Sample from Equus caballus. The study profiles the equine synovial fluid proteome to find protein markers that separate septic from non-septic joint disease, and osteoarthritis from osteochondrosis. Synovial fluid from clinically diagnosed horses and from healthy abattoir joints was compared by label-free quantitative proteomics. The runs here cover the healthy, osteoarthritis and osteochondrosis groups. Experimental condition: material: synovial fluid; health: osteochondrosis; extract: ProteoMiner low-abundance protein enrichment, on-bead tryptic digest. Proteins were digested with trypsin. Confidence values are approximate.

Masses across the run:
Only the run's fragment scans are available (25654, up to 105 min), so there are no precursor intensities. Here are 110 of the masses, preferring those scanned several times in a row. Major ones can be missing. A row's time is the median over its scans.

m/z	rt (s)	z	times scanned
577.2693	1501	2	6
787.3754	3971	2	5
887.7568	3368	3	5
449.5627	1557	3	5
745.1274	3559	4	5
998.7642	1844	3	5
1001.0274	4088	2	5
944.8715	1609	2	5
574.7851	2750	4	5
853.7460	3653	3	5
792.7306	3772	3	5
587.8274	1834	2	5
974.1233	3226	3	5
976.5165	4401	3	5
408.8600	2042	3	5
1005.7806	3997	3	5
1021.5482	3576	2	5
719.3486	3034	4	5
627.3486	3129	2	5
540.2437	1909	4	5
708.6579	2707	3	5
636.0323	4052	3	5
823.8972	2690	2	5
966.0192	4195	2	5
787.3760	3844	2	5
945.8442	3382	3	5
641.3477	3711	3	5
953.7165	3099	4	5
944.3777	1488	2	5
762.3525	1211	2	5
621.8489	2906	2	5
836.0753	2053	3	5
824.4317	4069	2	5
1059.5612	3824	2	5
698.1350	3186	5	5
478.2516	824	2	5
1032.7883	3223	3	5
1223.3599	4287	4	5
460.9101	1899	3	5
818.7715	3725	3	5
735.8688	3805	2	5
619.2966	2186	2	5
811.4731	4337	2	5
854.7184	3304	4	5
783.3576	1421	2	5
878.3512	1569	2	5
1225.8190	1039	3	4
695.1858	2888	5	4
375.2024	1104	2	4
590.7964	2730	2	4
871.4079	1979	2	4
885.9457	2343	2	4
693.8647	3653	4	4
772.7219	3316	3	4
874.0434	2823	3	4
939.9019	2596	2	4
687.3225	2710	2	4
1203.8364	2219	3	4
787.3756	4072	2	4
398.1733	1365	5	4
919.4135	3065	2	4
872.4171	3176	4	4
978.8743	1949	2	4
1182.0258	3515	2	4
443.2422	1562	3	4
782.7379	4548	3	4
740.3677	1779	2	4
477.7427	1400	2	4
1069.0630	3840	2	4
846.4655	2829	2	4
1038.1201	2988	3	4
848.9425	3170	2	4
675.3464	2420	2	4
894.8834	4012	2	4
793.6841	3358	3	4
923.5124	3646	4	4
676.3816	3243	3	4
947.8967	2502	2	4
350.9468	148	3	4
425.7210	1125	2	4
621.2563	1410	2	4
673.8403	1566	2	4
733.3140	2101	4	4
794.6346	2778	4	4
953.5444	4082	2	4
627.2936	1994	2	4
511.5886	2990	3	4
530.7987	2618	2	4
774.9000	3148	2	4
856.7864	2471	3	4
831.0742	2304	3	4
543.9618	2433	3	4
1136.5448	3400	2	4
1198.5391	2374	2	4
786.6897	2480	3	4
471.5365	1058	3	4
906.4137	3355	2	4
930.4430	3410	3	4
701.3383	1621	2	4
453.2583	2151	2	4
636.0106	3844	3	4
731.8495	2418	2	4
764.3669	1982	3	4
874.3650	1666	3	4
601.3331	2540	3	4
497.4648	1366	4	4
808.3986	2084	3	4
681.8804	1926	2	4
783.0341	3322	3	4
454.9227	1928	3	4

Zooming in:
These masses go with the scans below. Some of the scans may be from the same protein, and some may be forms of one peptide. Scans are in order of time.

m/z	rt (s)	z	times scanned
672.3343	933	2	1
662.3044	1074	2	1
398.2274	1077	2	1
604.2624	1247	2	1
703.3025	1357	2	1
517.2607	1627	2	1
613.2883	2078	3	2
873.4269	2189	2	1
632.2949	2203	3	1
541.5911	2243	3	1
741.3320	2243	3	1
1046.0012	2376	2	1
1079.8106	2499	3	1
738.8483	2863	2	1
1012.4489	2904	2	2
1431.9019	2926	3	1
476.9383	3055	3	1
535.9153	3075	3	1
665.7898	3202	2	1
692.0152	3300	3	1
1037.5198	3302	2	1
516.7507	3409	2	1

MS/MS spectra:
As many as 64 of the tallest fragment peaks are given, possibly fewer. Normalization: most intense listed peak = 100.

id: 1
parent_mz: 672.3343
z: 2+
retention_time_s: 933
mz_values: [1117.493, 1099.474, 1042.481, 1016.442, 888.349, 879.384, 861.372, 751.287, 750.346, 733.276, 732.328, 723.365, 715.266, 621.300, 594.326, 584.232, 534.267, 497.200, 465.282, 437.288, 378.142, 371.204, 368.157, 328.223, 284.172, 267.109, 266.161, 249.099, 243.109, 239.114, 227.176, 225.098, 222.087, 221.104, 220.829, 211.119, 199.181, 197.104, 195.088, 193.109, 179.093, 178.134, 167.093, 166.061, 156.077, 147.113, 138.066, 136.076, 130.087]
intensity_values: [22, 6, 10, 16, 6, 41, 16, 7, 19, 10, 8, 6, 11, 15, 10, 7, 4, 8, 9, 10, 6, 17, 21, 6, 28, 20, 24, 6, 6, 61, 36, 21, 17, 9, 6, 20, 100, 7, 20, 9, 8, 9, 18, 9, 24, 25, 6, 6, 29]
What each peak is: {"130.087": "y(1)-NH3", "136.076": "Y immonium", "147.113": "y(1)", "197.104": "int(SH-CO)", "199.181": "a(2)", "211.119": "int(TH-CO)", "221.104": "int(TH-H2O)", "225.098": "int(SH)", "227.176": "b(2)", "239.114": "int(TH)", "249.099": "int(HE-H2O)", "266.161": "y(2)-H2O", "267.109": "int(HE)", "284.172": "y(2)", "328.223": "b(3)", "368.157": "int(THE)", "371.204": "y(3)", "437.288": "a(4)", "465.282": "b(4)", "497.200": "int(THEE)", "534.267": "y(4)", "594.326": "b(5)", "621.300": "y(5)", "723.365": "b(6)", "732.328": "y(6)-H2O", "750.346": "y(6)", "861.372": "y(7)-H2O", "879.384": "y(7)", "1016.442": "y(8)", "1042.481": "b(9)-H2O", "1099.474": "y(9)-H2O", "1117.493": "y(9)"}
Proposed peptide: LITHEESYSHK (firm)
Protein: Complement factor H (CFH, F7E3H8)

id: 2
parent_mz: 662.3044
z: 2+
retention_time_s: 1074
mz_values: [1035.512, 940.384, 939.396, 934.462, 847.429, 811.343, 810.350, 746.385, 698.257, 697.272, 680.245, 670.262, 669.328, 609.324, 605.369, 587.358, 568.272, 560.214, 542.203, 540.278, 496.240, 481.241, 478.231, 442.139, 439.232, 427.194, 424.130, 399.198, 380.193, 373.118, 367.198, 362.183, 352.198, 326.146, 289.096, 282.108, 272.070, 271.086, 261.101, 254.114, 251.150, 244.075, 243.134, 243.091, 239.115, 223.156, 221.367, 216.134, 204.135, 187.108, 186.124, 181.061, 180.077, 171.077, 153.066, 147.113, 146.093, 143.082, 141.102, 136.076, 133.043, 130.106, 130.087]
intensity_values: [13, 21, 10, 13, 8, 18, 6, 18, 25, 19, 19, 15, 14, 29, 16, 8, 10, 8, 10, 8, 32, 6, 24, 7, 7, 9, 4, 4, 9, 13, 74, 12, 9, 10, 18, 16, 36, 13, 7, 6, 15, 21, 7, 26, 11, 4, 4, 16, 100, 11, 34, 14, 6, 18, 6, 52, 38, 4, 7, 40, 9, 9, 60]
What each peak is: {"130.087": "y(1)-NH3", "133.043": "C(cam) immonium", "136.076": "Y immonium", "147.113": "y(1)", "186.124": "y(2)-H2O", "187.108": "y(2)-NH3", "204.135": "y(2)", "223.156": "int(HL-CO)", "239.115": "int(TH)", "243.134": "int(LE)", "251.150": "int(HL)", "261.101": "a(2)", "271.086": "b(2)-H2O", "272.070": "b(2)-NH3", "289.096": "b(2)", "326.146": "int(STH)", "352.198": "int(THL)", "362.183": "int(HLE-H2O)", "367.198": "y(3)", "373.118": "b(3)-NH3", "380.193": "int(HLE)", "427.194": "int(TSTH)", "439.232": "int(STHL)", "478.231": "y(4)-H2O", "481.241": "int(THLE)", "496.240": "y(4)", "560.214": "b(5)-H2O", "609.324": "y(5)", "697.272": "b(6)-H2O", "698.257": "b(6)-NH3", "746.385": "y(6)", "810.350": "b(7)-H2O", "811.343": "b(7)-NH3", "847.429": "y(7)", "934.462": "y(8)", "939.396": "b(8)-H2O", "940.384": "b(8)-NH3", "1035.512": "y(9)"}
Proposed peptide: QC(+57.02)TSTHLEYGK (firm)
Protein: Complement factor H (CFH, F7E3H8)

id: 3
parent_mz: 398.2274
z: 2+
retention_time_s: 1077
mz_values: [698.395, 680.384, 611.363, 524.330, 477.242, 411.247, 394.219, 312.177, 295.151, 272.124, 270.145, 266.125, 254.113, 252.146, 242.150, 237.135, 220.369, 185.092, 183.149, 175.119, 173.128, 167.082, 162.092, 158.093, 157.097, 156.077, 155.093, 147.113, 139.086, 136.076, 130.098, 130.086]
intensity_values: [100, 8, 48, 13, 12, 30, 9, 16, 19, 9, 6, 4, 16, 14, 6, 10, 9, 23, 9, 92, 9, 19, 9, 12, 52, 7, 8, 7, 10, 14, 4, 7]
What each peak is: {"157.097": "a(2)", "158.093": "y(1)-NH3", "167.082": "b(2)-H2O", "175.119": "y(1)", "185.092": "b(2)", "237.135": "int(VH)", "254.113": "b(3)-H2O", "272.124": "b(3)", "295.151": "y(2)-NH3", "312.177": "y(2)", "394.219": "y(3)-NH3", "411.247": "y(3)", "524.330": "y(4)", "611.363": "y(5)", "680.384": "y(6)-H2O", "698.395": "y(6)"}
Proposed peptide: PSSIVHR (firm)
Protein: EGF-containing fibulin-like extracellular matrix protein 2 (EFEMP2, A0A5F5PL54)

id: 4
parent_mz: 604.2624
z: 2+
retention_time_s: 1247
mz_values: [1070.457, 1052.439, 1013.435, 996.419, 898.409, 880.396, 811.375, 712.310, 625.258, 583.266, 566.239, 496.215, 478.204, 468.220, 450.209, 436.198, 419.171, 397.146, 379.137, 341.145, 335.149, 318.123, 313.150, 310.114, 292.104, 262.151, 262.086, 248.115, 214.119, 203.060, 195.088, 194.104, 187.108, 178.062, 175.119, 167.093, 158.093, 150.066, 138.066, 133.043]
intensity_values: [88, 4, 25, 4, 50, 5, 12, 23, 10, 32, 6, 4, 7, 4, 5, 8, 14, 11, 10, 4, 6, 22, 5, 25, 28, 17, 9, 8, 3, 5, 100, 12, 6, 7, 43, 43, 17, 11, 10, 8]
What each peak is: {"133.043": "C(cam) immonium", "158.093": "y(1)-NH3", "167.093": "a(2)", "175.119": "y(1)", "187.108": "int(SV)", "195.088": "b(2)", "262.086": "int(TC(+57.02))", "292.104": "b(3)-H2O", "310.114": "b(3)", "318.123": "y(2)-NH3", "335.149": "y(2)", "379.137": "b(4)-H2O", "397.146": "b(4)", "419.171": "y(3)-NH3", "436.198": "y(3)", "468.220": "a(5)", "478.204": "b(5)-H2O", "496.215": "b(5)", "566.239": "y(4)-NH3", "583.266": "y(4)", "625.258": "b(6)", "712.310": "y(5)", "811.375": "y(6)", "880.396": "y(7)-H2O", "898.409": "y(7)", "1013.435": "y(8)", "1052.439": "y(9)-H2O", "1070.457": "y(9)"}
Proposed peptide: HGDSVEFTC(+57.02)R (firm)
Protein: Complement factor H (CFH, F7E3H8)

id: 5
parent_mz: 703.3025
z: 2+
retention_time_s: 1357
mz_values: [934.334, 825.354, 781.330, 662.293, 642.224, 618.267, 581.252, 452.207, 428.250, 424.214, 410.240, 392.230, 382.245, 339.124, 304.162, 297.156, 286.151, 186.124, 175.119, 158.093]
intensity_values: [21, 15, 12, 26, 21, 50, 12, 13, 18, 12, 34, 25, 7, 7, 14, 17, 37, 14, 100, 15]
What each peak is: {"158.093": "y(1)-NH3", "175.119": "y(1)", "186.124": "int(GK)", "286.151": "y(2)-H2O", "304.162": "y(2)", "339.124": "b(3)", "424.214": "a(4)", "428.250": "int(GKLE)", "452.207": "b(4)", "581.252": "b(5)", "662.293": "y(5)", "825.354": "y(6)"}
Proposed peptide: EGKLEYPTC(+57.02)ER and an aluminium ion in place of three protons (+23.958 Da), position not fixed by the fragments (good)
Protein: Complement factor H (CFH, F7E3H8)

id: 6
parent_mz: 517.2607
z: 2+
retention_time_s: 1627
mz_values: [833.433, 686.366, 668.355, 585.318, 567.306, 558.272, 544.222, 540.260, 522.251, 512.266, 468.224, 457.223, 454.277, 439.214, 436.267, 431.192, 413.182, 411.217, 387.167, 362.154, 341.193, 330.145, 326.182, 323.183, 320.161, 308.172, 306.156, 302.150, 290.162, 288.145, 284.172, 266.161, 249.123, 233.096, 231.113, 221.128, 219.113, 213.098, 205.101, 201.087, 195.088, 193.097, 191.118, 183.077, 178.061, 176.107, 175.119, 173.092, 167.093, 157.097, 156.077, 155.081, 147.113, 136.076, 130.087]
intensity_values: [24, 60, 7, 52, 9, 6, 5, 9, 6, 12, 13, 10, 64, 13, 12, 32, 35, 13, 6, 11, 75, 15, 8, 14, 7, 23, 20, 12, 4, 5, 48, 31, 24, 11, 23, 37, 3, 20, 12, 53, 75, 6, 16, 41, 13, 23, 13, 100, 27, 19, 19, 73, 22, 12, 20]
What each peak is: {"130.087": "y(1)-NH3", "147.113": "y(1)", "167.093": "int(GH-CO)", "173.092": "a(2)", "183.077": "b(2)-H2O", "191.118": "int(AF-CO)", "195.088": "int(GH)", "201.087": "b(2)", "205.101": "int(TM-CO)", "219.113": "int(AF)", "221.128": "int(FT-CO)", "231.113": "int(FT-H2O)", "233.096": "int(TM)", "249.123": "int(FT)", "266.161": "y(2)-H2O", "284.172": "y(2)", "308.172": "int(IGH)", "320.161": "a(3)", "323.183": "y(3)-H2O", "330.145": "b(3)-H2O", "341.193": "y(3)", "431.192": "b(4)-H2O", "436.267": "y(4)-H2O", "439.214": "int(MIGH)", "454.277": "y(4)", "585.318": "y(5)", "668.355": "y(6)-H2O", "686.366": "y(6)", "833.433": "y(7)"}
Proposed peptide: EAFTMIGHK (firm)
Protein: Complement factor H (CFH, F7E3H8)

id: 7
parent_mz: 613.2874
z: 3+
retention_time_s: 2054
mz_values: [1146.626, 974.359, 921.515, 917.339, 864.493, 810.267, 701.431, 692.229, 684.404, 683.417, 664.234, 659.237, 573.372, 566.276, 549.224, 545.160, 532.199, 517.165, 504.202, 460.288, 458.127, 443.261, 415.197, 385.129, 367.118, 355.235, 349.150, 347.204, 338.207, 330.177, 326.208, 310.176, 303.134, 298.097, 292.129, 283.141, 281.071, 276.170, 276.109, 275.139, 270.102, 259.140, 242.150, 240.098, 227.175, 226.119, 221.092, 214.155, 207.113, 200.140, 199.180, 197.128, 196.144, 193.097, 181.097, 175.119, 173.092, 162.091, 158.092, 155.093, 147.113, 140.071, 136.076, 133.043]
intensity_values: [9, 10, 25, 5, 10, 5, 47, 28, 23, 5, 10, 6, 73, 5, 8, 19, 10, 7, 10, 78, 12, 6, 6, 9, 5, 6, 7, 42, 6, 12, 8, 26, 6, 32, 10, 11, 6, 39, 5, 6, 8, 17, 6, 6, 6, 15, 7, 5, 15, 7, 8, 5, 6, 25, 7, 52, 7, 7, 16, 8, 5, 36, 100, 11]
What each peak is: {"133.043": "C(cam) immonium", "136.076": "Y immonium", "158.092": "y(1)-NH3", "173.092": "int(AT)", "175.119": "y(1)", "193.097": "int(GY-CO)", "199.180": "int(LL-CO)", "207.113": "a(2)", "214.155": "int(QL-CO)", "221.092": "int(GY)", "226.119": "int(PQ)", "227.175": "int(LL)", "242.150": "int(QL)", "259.140": "y(2)-NH3", "270.102": "int(C(+57.02)H-CO)", "276.170": "y(2)", "283.141": "int(PQG)", "292.129": "int(YQ)", "298.097": "int(C(+57.02)H)", "330.177": "y(3)-NH3", "347.204": "y(3)", "349.150": "int(QGY)", "355.235": "int(QLL)", "367.118": "int(SC(+57.02)H-H2O)", "385.129": "int(SC(+57.02)H)", "443.261": "y(4)-NH3", "458.127": "int(C(+57.02)HC(+57.02))", "460.288": "y(4)", "504.202": "a(4)", "532.199": "b(4)", "545.160": "int(SC(+57.02)HC(+57.02))", "573.372": "y(5)", "664.234": "a(5)", "683.417": "y(6)-H2O", "684.404": "y(6)-NH3", "692.229": "b(5)", "701.431": "y(6)", "864.493": "y(7)", "917.339": "b(7)", "921.515": "y(8)", "974.359": "b(8)", "1146.626": "y(10)"}
Proposed peptide: FSC(+57.02)HC(+57.02)PQGYQLLATR (firm)
Protein: EGF-containing fibulin-like extracellular matrix protein 2 (EFEMP2, A0A5F5PL54)

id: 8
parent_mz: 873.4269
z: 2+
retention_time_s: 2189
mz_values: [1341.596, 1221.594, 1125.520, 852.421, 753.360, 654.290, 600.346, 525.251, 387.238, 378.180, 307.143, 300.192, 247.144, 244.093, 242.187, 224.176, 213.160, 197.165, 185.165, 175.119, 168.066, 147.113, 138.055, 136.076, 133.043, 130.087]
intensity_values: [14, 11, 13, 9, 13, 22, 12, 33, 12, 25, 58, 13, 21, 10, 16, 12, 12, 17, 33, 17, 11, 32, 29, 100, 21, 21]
What each peak is: {"130.087": "y(1)-NH3", "133.043": "C(cam) immonium", "136.076": "Y immonium", "147.113": "y(1)", "224.176": "b(2)-H2O", "242.187": "b(2)", "307.143": "y(2)", "378.180": "y(3)", "387.238": "b(3)-H2O", "525.251": "y(4)", "654.290": "y(5)", "753.360": "y(6)", "852.421": "y(7)", "1125.520": "y(10)", "1221.594": "b(11)", "1341.596": "y(12)"}
Proposed peptide: KLYSETGDVVEFAC(+57.02)K (firm)
Protein: Complement factor H (CFH, F7E3H8)

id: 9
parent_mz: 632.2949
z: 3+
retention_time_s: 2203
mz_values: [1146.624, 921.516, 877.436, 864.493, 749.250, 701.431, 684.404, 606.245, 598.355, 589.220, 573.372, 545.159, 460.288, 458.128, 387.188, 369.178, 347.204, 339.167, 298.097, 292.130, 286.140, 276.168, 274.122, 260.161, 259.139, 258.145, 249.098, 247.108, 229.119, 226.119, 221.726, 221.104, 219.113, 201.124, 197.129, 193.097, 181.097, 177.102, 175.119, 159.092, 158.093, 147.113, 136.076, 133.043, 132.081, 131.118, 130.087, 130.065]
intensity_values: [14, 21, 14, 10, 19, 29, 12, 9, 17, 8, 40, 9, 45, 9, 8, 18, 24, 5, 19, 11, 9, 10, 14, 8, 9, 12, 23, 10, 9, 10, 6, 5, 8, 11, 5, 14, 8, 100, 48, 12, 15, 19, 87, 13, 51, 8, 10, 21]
Relative to scan 7, this peptide measures about 57.02 Da heavier. The peaks in common include scan 7's y(2), y(3), y(4), y(5), y(6), y(7), y(8) and y(10). Shifted by that mass: that scan's b(4) to 589.220, b(5) to 749.250.
What each peak is: {"133.043": "C(cam) immonium", "136.076": "Y immonium", "158.093": "y(1)-NH3", "175.119": "y(1)", "177.102": "a(1)", "226.119": "int(PQ)", "259.139": "y(2)-NH3", "274.122": "b(2)-H2O", "276.168": "y(2)", "292.130": "b(2)", "298.097": "int(C(+57.02)H)", "347.204": "y(3)", "458.128": "int(C(+57.02)HC(+57.02))", "460.288": "y(4)", "545.159": "int(SC(+57.02)HC(+57.02))", "573.372": "y(5)", "589.220": "b(4)", "684.404": "y(6)-NH3", "701.431": "y(6)", "749.250": "b(5)", "864.493": "y(7)", "921.516": "y(8)", "1146.624": "y(10)"}
Proposed peptide: (+57.02)-FSC(+57.02)HC(+57.02)PQGYQLLATR (fair)
Protein: EGF-containing fibulin-like extracellular matrix protein 2 (EFEMP2, A0A5F5PL54), if the peptide is right

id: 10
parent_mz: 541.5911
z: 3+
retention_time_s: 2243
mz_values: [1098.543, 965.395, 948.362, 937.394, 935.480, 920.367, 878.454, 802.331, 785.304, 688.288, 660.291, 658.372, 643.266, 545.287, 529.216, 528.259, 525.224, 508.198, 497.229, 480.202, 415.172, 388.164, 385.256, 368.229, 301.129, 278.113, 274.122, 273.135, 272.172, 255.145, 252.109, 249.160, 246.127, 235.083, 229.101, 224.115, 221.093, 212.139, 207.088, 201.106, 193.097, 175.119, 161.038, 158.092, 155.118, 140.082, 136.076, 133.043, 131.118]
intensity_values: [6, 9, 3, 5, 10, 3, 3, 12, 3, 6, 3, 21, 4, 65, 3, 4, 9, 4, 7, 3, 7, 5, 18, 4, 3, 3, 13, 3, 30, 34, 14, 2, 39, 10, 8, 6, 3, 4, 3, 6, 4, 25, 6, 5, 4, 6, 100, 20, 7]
What each peak is: {"133.043": "a(1)", "136.076": "Y immonium", "158.092": "y(1)-NH3", "175.119": "y(1)", "193.097": "int(YG-CO)", "221.093": "int(YG)", "224.115": "int(NH-CO)", "246.127": "a(2)", "252.109": "int(NH)", "255.145": "y(2)-NH3", "272.172": "y(2)", "273.135": "int(HY-CO)", "274.122": "b(2)", "278.113": "int(YGG)", "301.129": "int(HY)", "368.229": "y(3)-NH3", "385.256": "y(3)", "388.164": "b(3)", "415.172": "int(NHY)", "497.229": "a(4)", "508.198": "b(4)-NH3", "525.224": "b(4)", "528.259": "y(4)-NH3", "545.287": "y(4)", "658.372": "y(5)", "660.291": "a(5)", "688.288": "b(5)", "785.304": "b(7)-NH3", "802.331": "b(7)", "878.454": "y(7)", "935.480": "y(8)", "937.394": "a(8)", "948.362": "b(8)-NH3", "965.395": "b(8)", "1098.543": "y(9)"}
Proposed peptide: C(+57.02)INHYGGYLC(+57.02)LPR (firm)
Protein: EGF-containing fibulin-like extracellular matrix protein 2 (EFEMP2, A0A5F5PL54)

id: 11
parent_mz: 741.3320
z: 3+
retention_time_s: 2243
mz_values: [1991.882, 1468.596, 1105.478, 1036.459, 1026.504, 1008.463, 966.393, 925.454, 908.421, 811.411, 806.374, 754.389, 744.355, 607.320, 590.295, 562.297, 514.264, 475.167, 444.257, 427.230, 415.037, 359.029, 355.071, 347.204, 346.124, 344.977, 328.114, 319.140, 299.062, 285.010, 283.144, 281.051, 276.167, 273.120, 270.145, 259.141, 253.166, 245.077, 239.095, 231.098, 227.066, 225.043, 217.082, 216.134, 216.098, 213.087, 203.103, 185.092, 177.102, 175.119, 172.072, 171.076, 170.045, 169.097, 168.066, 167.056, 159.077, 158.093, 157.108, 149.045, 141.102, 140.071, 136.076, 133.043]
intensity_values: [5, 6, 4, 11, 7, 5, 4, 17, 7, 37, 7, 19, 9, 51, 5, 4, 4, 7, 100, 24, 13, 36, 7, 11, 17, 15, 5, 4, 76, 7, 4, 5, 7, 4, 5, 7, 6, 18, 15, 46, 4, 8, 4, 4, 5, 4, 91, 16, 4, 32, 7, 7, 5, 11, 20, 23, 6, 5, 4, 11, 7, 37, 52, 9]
What each peak is: {"133.043": "C(cam) immonium", "136.076": "Y immonium", "141.102": "int(PA-CO)", "157.108": "y(1)-H2O", "158.093": "y(1)-NH3", "169.097": "int(PA)", "172.072": "int(NG)", "175.119": "y(1)", "203.103": "a(2)", "213.087": "b(2)-H2O", "216.098": "int(TN)", "217.082": "int(ED-CO)", "227.066": "int(ED-H2O)", "231.098": "b(2)", "245.077": "int(ED)", "259.141": "y(2)-NH3", "270.145": "int(PAT)", "273.120": "int(TNG)", "276.167": "y(2)", "319.140": "int(NGF)", "328.114": "b(3)-H2O", "346.124": "b(3)", "347.204": "y(3)", "427.230": "y(4)-NH3", "444.257": "y(4)", "475.167": "b(4)", "514.264": "int(DEIR)", "562.297": "int(EIRY)", "590.295": "y(5)-NH3", "607.320": "y(5)", "744.355": "b(6)", "754.389": "y(6)", "811.411": "y(7)", "908.421": "y(8)-NH3", "925.454": "y(8)", "1008.463": "a(8)", "1026.504": "y(9)", "1036.459": "b(8)", "1468.596": "b(12)", "1991.882": "y(16)"}
Proposed peptide: TEDEIRYEC(+57.02)TNGFYPATR (firm)
Protein: Complement factor H (CFH, F7E3H8)

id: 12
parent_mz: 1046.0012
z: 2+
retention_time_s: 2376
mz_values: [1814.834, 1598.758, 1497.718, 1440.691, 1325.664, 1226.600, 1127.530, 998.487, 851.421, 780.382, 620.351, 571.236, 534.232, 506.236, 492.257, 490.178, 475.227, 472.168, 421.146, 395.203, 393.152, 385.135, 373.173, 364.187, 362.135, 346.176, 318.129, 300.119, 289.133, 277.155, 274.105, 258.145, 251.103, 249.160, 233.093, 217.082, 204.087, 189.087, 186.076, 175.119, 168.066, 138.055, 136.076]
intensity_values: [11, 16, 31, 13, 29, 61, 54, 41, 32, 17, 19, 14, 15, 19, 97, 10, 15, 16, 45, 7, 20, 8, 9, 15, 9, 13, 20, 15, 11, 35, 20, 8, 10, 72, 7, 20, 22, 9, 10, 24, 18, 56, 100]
What each peak is: {"136.076": "Y immonium", "175.119": "y(1)", "189.087": "int(SE-CO)", "217.082": "int(SE)", "233.093": "int(YS-H2O)", "249.160": "a(2)", "251.103": "int(YS)", "274.105": "int(TGD)", "277.155": "b(2)", "289.133": "int(C(+57.02)K)", "300.119": "int(SET-H2O)", "318.129": "int(SET)", "346.176": "b(3)-H2O", "364.187": "b(3)", "373.173": "int(TGDV)", "395.203": "y(3)", "492.257": "y(4)", "620.351": "y(5)", "780.382": "y(6)", "851.421": "y(7)", "998.487": "y(8)", "1127.530": "y(9)", "1226.600": "y(10)", "1325.664": "y(11)", "1440.691": "y(12)", "1497.718": "y(13)", "1598.758": "y(14)", "1814.834": "y(16)"}
Proposed peptide: LYSETGDVVEFAC(+57.02)KPGYR (firm)
Protein: Complement factor H (CFH, F7E3H8)

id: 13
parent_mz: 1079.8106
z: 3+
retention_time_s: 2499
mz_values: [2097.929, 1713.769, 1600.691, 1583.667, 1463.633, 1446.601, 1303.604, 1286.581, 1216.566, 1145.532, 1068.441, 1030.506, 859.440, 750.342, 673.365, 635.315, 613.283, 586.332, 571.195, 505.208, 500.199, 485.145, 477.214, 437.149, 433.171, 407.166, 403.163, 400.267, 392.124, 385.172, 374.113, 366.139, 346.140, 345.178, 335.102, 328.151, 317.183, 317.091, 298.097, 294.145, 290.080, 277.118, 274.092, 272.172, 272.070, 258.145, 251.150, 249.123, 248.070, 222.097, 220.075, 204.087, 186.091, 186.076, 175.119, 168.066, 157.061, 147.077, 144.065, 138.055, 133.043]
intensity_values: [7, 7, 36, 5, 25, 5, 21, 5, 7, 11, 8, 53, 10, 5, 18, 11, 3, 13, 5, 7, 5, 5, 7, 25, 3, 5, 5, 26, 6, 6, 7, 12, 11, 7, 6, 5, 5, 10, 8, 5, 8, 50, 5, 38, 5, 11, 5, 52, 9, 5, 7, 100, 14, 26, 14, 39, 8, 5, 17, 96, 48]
What each peak is: {"133.043": "C(cam) immonium", "175.119": "y(1)", "220.075": "int(C(+57.02)S-CO)", "248.070": "int(C(+57.02)S)", "249.123": "a(2)", "251.150": "int(IH)", "258.145": "int(EK)", "272.070": "int(EC(+57.02)-H2O)", "272.172": "y(2)", "277.118": "b(2)", "290.080": "int(EC(+57.02))", "298.097": "int(HC(+57.02))", "317.091": "int(C(+57.02)SS-H2O)", "328.151": "int(PTE)", "335.102": "int(C(+57.02)SS)", "345.178": "int(SSGL)", "385.172": "int(GPTE)", "392.124": "int(C(+57.02)SSG)", "400.267": "y(3)", "437.149": "b(3)", "586.332": "y(5)", "673.365": "y(6)", "859.440": "y(7)", "1030.506": "y(9)", "1145.532": "y(10)", "1216.566": "y(11)", "1286.581": "y(12)-NH3", "1303.604": "y(12)", "1446.601": "y(13)-NH3", "1463.633": "y(13)", "1583.667": "y(14)-NH3", "1600.691": "y(14)", "1713.769": "y(15)", "2097.929": "y(19)"}
Proposed peptide: FEC(+57.02)SSGLMLDGPTEIHC(+57.02)SADGNWSGEKPR (firm)
Protein: Complement factor H (CFH, F7E3H8)

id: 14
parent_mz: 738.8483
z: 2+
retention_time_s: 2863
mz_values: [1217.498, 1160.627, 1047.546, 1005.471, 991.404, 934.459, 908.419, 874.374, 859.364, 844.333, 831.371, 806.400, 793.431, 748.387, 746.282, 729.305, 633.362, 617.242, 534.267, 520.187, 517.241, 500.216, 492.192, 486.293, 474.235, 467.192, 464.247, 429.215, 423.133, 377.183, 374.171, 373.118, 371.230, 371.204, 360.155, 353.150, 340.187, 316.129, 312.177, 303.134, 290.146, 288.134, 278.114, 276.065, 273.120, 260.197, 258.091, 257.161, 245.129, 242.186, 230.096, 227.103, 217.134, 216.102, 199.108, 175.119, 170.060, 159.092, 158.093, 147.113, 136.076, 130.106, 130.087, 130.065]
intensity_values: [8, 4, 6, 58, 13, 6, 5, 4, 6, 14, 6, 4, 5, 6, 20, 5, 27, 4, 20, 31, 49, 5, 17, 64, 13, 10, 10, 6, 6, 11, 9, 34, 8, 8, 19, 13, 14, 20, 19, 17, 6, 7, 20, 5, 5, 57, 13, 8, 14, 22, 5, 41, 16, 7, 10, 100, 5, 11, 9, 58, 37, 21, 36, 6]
What each peak is: {"130.087": "y(1)-NH3", "147.113": "y(1)", "242.186": "y(2)-H2O", "260.197": "y(2)", "316.129": "a(3)", "340.187": "int(PEI)", "360.155": "int(DFP)", "371.230": "y(3)-H2O", "373.118": "int(PC(+57.02)D)", "374.171": "int(FPE)", "423.133": "int(C(+57.02)DF)", "486.293": "y(4)", "520.187": "int(PC(+57.02)DF)", "617.242": "int(PC(+57.02)DFP)", "633.362": "y(5)", "729.305": "b(6)", "746.282": "int(PC(+57.02)DFPE)", "748.387": "y(6)", "844.333": "b(7)", "908.419": "y(7)", "991.404": "b(8)", "1005.471": "y(8)", "1217.498": "b(10)"}
Proposed peptide: C(+39.99)SLKPC(+57.02)DFPEIK (fair)
Protein: Complement factor H (CFH, F7E3H8), if the peptide is right

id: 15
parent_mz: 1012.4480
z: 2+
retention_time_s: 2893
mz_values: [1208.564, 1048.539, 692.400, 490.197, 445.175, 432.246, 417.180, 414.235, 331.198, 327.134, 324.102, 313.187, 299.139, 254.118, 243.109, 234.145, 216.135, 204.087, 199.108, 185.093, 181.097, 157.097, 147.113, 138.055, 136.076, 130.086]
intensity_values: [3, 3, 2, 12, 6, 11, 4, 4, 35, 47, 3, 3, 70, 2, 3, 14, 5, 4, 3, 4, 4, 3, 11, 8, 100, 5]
What each peak is: {"130.086": "y(1)-NH3", "136.076": "Y immonium", "147.113": "y(1)", "157.097": "int(PS-CO)", "181.097": "int(TP-H2O)", "185.093": "int(PS)", "199.108": "int(TP)", "216.135": "y(2)-H2O", "234.145": "y(2)", "243.109": "int(NQ)", "299.139": "a(2)", "313.187": "y(3)-H2O", "324.102": "int(YC(+57.02))", "327.134": "b(2)", "331.198": "y(3)", "414.235": "y(4)-H2O", "432.246": "y(4)", "490.197": "b(3)", "692.400": "y(6)", "1048.539": "y(9)", "1208.564": "y(10)"}
Proposed peptide: YYYYYC(+57.02)NQNFLTPSK (firm)
Protein: Complement factor H (CFH, F7E3H8)

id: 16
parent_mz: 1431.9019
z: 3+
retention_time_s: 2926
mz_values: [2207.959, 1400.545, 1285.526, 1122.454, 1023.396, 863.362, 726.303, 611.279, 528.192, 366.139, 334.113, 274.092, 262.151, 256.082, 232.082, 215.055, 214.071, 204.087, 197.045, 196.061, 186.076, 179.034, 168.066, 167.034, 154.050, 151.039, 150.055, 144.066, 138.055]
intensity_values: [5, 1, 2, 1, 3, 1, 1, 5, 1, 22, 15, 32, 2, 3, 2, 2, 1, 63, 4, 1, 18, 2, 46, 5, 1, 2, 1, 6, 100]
What each peak is: none made
Proposed peptide: no confident match

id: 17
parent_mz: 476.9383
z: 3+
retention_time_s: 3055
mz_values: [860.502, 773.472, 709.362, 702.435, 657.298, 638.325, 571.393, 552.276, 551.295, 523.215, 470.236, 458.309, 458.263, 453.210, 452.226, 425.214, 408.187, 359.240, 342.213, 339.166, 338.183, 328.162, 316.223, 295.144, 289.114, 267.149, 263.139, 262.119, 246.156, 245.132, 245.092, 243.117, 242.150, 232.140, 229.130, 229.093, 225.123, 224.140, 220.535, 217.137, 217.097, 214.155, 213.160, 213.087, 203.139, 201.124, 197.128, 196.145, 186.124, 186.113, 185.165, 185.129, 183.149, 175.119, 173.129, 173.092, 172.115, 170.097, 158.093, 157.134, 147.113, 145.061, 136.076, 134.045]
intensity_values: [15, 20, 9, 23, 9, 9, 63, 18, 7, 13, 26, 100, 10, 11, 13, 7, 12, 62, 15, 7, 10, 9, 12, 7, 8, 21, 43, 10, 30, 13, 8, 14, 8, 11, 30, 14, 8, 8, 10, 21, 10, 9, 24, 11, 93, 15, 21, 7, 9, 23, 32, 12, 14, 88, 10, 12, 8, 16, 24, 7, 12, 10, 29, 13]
What each peak is: {"157.134": "int(LA-CO)", "158.093": "y(1)-NH3", "175.119": "y(1)", "185.129": "int(LA)", "185.165": "int(LV-CO)", "213.160": "int(LV)", "214.155": "a(2)", "217.137": "int(ML-CO)", "224.140": "b(2)-H2O", "225.123": "b(2)-NH3", "229.093": "int(NN)", "229.130": "y(2)-NH3", "242.150": "b(2)", "245.132": "int(ML)", "246.156": "y(2)", "328.162": "int(NNV)", "338.183": "b(3)-H2O", "339.166": "b(3)-NH3", "342.213": "y(3)-NH3", "359.240": "y(3)", "452.226": "b(4)-H2O", "453.210": "b(4)-NH3", "458.309": "y(4)", "470.236": "b(4)", "551.295": "b(5)-H2O", "552.276": "b(5)-NH3", "571.393": "y(5)", "638.325": "b(6)-H2O", "702.435": "y(6)", "709.362": "b(7)-H2O", "773.472": "y(7)", "860.502": "y(8)"}
Proposed peptide: QINNVSAMLVLAR (firm)
Protein: EGF-containing fibulin-like extracellular matrix protein 2 (EFEMP2, A0A5F5PL54)

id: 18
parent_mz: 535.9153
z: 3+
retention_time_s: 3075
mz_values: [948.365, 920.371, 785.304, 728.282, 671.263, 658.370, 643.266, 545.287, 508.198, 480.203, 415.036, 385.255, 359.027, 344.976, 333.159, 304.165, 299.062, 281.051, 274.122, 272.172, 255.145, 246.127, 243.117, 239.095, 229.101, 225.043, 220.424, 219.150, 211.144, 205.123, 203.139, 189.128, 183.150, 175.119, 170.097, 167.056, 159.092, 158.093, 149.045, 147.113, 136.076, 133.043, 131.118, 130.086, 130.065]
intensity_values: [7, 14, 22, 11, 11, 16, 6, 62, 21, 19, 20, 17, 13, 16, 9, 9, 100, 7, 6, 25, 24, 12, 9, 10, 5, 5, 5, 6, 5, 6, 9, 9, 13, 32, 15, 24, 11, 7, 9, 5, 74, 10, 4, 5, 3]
Against scan 10, this peptide measures about 17.03 Da lighter. The peaks in common include that scan's b(2), y(1), y(2), y(3), y(4) and y(5). Shifted by that mass: that scan's b(4) to 508.198, b(5) to 671.263, b(7) to 785.304, b(8) to 948.365.
What each peak is: {"133.043": "a(1)", "136.076": "Y immonium", "158.093": "y(1)-NH3", "175.119": "y(1)", "183.150": "int(LP-CO)", "211.144": "int(LP)", "246.127": "a(2)", "255.145": "y(2)-NH3", "272.172": "y(2)", "274.122": "b(2)", "385.255": "y(3)", "480.203": "a(4)", "508.198": "b(4)", "545.287": "y(4)", "643.266": "a(5)", "658.370": "y(5)", "671.263": "b(5)", "728.282": "b(6)", "785.304": "b(7)", "920.371": "a(8)", "948.365": "b(8)"}
Proposed peptide: C(+57.02)IN(-17.03)HYGGYLC(+57.02)LPR (fair)
Protein: EGF-containing fibulin-like extracellular matrix protein 2 (EFEMP2, A0A5F5PL54), if the peptide is right

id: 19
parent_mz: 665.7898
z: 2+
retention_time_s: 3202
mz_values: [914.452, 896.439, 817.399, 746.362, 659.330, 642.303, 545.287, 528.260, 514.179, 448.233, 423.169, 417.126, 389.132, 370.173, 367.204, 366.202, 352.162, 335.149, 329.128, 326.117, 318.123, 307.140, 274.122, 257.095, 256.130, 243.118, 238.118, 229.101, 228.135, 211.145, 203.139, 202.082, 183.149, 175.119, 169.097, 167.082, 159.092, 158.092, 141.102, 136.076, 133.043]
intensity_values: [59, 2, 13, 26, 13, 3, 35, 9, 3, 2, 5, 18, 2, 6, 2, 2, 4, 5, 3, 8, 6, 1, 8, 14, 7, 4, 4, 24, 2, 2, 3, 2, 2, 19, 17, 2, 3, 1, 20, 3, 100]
What each peak is: {"133.043": "C(cam) immonium", "141.102": "int(PA-CO)", "158.092": "y(1)-NH3", "169.097": "int(PA)", "175.119": "y(1)", "183.149": "int(PL-CO)", "202.082": "int(SN)", "211.145": "int(PL)", "229.101": "a(2)", "238.118": "int(PAS-H2O)", "256.130": "int(PAS)", "257.095": "b(2)", "274.122": "int(LC(+57.02))", "318.123": "y(2)-NH3", "329.128": "int(C(+57.02)PA)", "335.149": "y(2)", "370.173": "int(PASN)", "389.132": "a(3)", "417.126": "b(3)", "448.233": "y(3)", "514.179": "b(4)", "528.260": "y(4)-NH3", "545.287": "y(4)", "642.303": "y(5)-NH3", "659.330": "y(5)", "746.362": "y(6)", "817.399": "y(7)", "896.439": "y(8)-H2O", "914.452": "y(8)"}
Proposed peptide: C(+39.99)LC(+57.02)PASNPLC(+57.02)R (fair)
Protein: EGF-containing fibulin-like extracellular matrix protein 2 (EFEMP2, A0A5F5PL54), if the peptide is right

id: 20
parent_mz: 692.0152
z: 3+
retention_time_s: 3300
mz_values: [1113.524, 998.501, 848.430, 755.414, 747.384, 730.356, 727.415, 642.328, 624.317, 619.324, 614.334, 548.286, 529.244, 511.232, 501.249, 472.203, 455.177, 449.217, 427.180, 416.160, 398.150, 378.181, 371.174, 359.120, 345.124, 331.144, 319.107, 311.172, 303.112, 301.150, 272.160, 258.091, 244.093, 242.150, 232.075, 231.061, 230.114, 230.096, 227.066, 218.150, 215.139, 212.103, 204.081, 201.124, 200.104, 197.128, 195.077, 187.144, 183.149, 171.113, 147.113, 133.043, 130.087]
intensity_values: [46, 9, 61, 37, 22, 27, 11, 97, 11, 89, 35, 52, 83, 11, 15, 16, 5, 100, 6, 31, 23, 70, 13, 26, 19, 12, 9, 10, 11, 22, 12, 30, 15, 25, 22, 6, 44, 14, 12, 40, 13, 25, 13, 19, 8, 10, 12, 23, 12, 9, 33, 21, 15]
What each peak is: {"130.087": "y(1)-NH3", "133.043": "C(cam) immonium", "147.113": "y(1)", "171.113": "int(AV)", "183.149": "a(2)", "187.144": "int(IT-CO)", "197.128": "int(IT-H2O)", "200.104": "int(QA)", "201.124": "y(2)-NH3", "204.081": "int(AC(+57.02)-CO)", "212.103": "int(TQ-H2O)", "215.139": "int(IT)", "218.150": "y(2)", "230.096": "int(PC(+57.02)-CO)", "230.114": "int(TQ)", "231.061": "int(DD)", "232.075": "int(AC(+57.02))", "242.150": "int(LQ)", "244.093": "int(QD)", "258.091": "int(PC(+57.02))", "272.160": "int(SAL)", "301.150": "int(TQA)", "303.112": "int(AC(+57.02)A)", "319.107": "int(C(+57.02)SA)", "331.144": "int(VAC(+57.02))", "345.124": "int(PC(+57.02)S)", "359.120": "int(QDD)", "371.174": "b(3)", "378.181": "y(3)", "416.160": "int(PC(+57.02)SA)", "449.217": "y(4)", "472.203": "int(LQDD)", "501.249": "a(5)", "511.232": "b(5)-H2O", "529.244": "b(5)", "548.286": "y(5)", "614.334": "a(6)", "619.324": "y(6)", "624.317": "b(6)-H2O", "642.328": "b(6)", "727.415": "a(7)", "730.356": "y(7)-NH3", "747.384": "y(7)", "755.414": "b(7)", "848.430": "y(8)", "998.501": "b(9)", "1113.524": "b(10)"}
Proposed peptide: IPC(+57.02)SALLQDDITQAVAC(+57.02)AK (firm)
Protein: lysozyme (LYZ, F7CU94)

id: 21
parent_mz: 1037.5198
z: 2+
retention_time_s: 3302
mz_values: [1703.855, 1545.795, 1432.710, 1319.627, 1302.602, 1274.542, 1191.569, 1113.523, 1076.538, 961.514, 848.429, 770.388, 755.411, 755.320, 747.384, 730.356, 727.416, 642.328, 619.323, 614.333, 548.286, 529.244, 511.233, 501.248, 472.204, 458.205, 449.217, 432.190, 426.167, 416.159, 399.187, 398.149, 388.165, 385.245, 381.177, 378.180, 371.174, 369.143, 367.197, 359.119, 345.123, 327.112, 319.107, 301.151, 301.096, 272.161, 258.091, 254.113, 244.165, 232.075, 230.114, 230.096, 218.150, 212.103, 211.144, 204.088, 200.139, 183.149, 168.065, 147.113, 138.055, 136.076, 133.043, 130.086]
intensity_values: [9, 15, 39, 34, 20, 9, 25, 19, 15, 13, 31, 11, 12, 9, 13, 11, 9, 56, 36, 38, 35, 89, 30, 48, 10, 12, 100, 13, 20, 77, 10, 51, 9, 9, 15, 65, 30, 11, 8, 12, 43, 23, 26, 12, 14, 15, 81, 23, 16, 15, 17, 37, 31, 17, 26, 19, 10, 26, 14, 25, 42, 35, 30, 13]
The same neutral mass as scan 20, in a different charge state and at about the same time. Shared peaks include that scan's y(1), y(2), y(3), y(4), y(5), y(6), y(7) and y(8).
What each peak is: {"130.086": "y(1)-NH3", "133.043": "C(cam) immonium", "147.113": "y(1)", "183.149": "a(2)", "200.139": "y(2)-H2O", "211.144": "b(2)", "212.103": "int(TQ-H2O)", "218.150": "y(2)", "230.096": "int(PC(+57.02)-CO)", "230.114": "int(TQ)", "232.075": "int(AC(+57.02))", "258.091": "int(PC(+57.02))", "272.161": "int(SAL)", "301.096": "int(C(+57.02)SA-H2O)", "301.151": "int(TQA)", "319.107": "int(C(+57.02)SA)", "327.112": "int(PC(+57.02)S-H2O)", "345.123": "int(PC(+57.02)S)", "359.119": "int(QDD)", "371.174": "b(3)", "378.180": "y(3)", "385.245": "int(SALL)", "416.159": "int(PC(+57.02)SA)", "432.190": "y(4)-NH3", "449.217": "y(4)", "458.205": "b(4)", "472.204": "int(LQDD)", "501.248": "a(5)", "511.233": "b(5)-H2O", "529.244": "b(5)", "548.286": "y(5)", "614.333": "a(6)", "619.323": "y(6)", "642.328": "b(6)", "727.416": "a(7)", "730.356": "y(7)-NH3", "747.384": "y(7)", "755.411": "b(7)", "848.429": "y(8)", "961.514": "y(9)", "1076.538": "y(10)", "1113.523": "b(10)", "1191.569": "y(11)", "1302.602": "y(12)-NH3", "1319.627": "y(12)", "1432.710": "y(13)", "1545.795": "y(14)", "1703.855": "y(16)"}
Proposed peptide: IPC(+57.02)SALLQDDITQAVAC(+57.02)AK (firm)
Protein: lysozyme (LYZ, F7CU94)

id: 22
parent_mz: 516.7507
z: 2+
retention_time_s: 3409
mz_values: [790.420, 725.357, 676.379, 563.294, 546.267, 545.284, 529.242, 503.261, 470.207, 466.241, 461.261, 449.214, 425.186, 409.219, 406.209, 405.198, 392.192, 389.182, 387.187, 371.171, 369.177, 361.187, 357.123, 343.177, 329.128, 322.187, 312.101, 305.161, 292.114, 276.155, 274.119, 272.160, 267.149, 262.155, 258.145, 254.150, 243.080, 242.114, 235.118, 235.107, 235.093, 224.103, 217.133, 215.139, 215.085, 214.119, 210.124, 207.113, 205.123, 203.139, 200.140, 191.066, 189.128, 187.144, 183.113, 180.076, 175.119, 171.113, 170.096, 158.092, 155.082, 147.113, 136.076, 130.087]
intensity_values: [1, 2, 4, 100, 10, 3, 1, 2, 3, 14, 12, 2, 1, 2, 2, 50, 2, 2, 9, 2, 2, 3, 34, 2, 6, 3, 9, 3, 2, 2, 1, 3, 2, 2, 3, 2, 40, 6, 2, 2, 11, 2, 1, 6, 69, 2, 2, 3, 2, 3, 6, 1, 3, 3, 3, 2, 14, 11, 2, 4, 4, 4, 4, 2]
What each peak is: {"155.082": "int(PG)", "158.092": "y(1)-NH3", "175.119": "y(1)", "207.113": "int(SF-CO)", "214.119": "int(VN)", "215.085": "a(2)", "224.103": "int(PGS-H2O)", "235.107": "int(SF)", "242.114": "int(PGS)", "243.080": "b(2)", "305.161": "y(2)-NH3", "322.187": "y(2)", "329.128": "a(3)", "357.123": "b(3)", "389.182": "int(PGSF)", "392.192": "y(3)-NH3", "409.219": "y(3)", "449.214": "y(4)-NH3", "466.241": "y(4)", "470.207": "b(4)", "545.284": "y(5)-H2O", "546.267": "y(5)-NH3", "563.294": "y(5)", "676.379": "y(6)", "790.420": "y(7)"}
Proposed peptide: C(+39.99)VNLPGSFR (fair)
Protein: EGF-containing fibulin-like extracellular matrix protein 2 (EFEMP2, A0A5F5PL54), if the peptide is right

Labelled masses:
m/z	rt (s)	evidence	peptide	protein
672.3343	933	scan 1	LITHEESYSHK	CFH
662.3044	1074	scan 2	QC(+57.02)TSTHLEYGK	CFH
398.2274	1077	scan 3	PSSIVHR	EFEMP2
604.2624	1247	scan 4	HGDSVEFTC(+57.02)R	CFH
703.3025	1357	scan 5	EGKLEYPTC(+57.02)ER + an aluminium ion in place of three protons (+23.958 Da) (site open)	CFH
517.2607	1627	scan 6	EAFTMIGHK	CFH
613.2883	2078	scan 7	FSC(+57.02)HC(+57.02)PQGYQLLATR	EFEMP2
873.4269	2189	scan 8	KLYSETGDVVEFAC(+57.02)K	CFH
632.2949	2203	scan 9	(+57.02)-FSC(+57.02)HC(+57.02)PQGYQLLATR (uncertain)	EFEMP2, if the peptide is right
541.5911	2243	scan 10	C(+57.02)INHYGGYLC(+57.02)LPR	EFEMP2
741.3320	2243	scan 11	TEDEIRYEC(+57.02)TNGFYPATR	CFH
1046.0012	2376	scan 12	LYSETGDVVEFAC(+57.02)KPGYR	CFH
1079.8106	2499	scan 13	FEC(+57.02)SSGLMLDGPTEIHC(+57.02)SADGNWSGEKPR	CFH
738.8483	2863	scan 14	C(+39.99)SLKPC(+57.02)DFPEIK (uncertain)	CFH, if the peptide is right
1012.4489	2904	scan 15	YYYYYC(+57.02)NQNFLTPSK	CFH
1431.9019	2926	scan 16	not assigned	-
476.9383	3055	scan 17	QINNVSAMLVLAR	EFEMP2
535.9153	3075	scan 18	C(+57.02)IN(-17.03)HYGGYLC(+57.02)LPR (uncertain)	EFEMP2, if the peptide is right
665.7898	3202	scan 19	C(+39.99)LC(+57.02)PASNPLC(+57.02)R (uncertain)	EFEMP2, if the peptide is right
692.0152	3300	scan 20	IPC(+57.02)SALLQDDITQAVAC(+57.02)AK	LYZ
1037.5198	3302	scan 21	IPC(+57.02)SALLQDDITQAVAC(+57.02)AK	LYZ
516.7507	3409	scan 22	C(+39.99)VNLPGSFR (uncertain)	EFEMP2, if the peptide is right

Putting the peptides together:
- Scans 1, 2, 4, 5, 6, 8, 11, 12, 13 and 15: 10 peptides of Complement factor H (CFH, F7E3H8). These scans cover residues 184-212, 294-311, 360-374, 396-406, 719-737, 766-776, 1143-1161 and 1175-1185 of its 1192 residues. Scan 14 may belong here too.
- Scans 3, 7, 10 and 17: 4 peptides of EGF-containing fibulin-like extracellular matrix protein 2 (EFEMP2, A0A5F5PL54). These scans cover residues 145-157, 339-353, 414-420 and 465-477 of its 517 residues. Scans 9, 18, 19 and 22 may belong here too.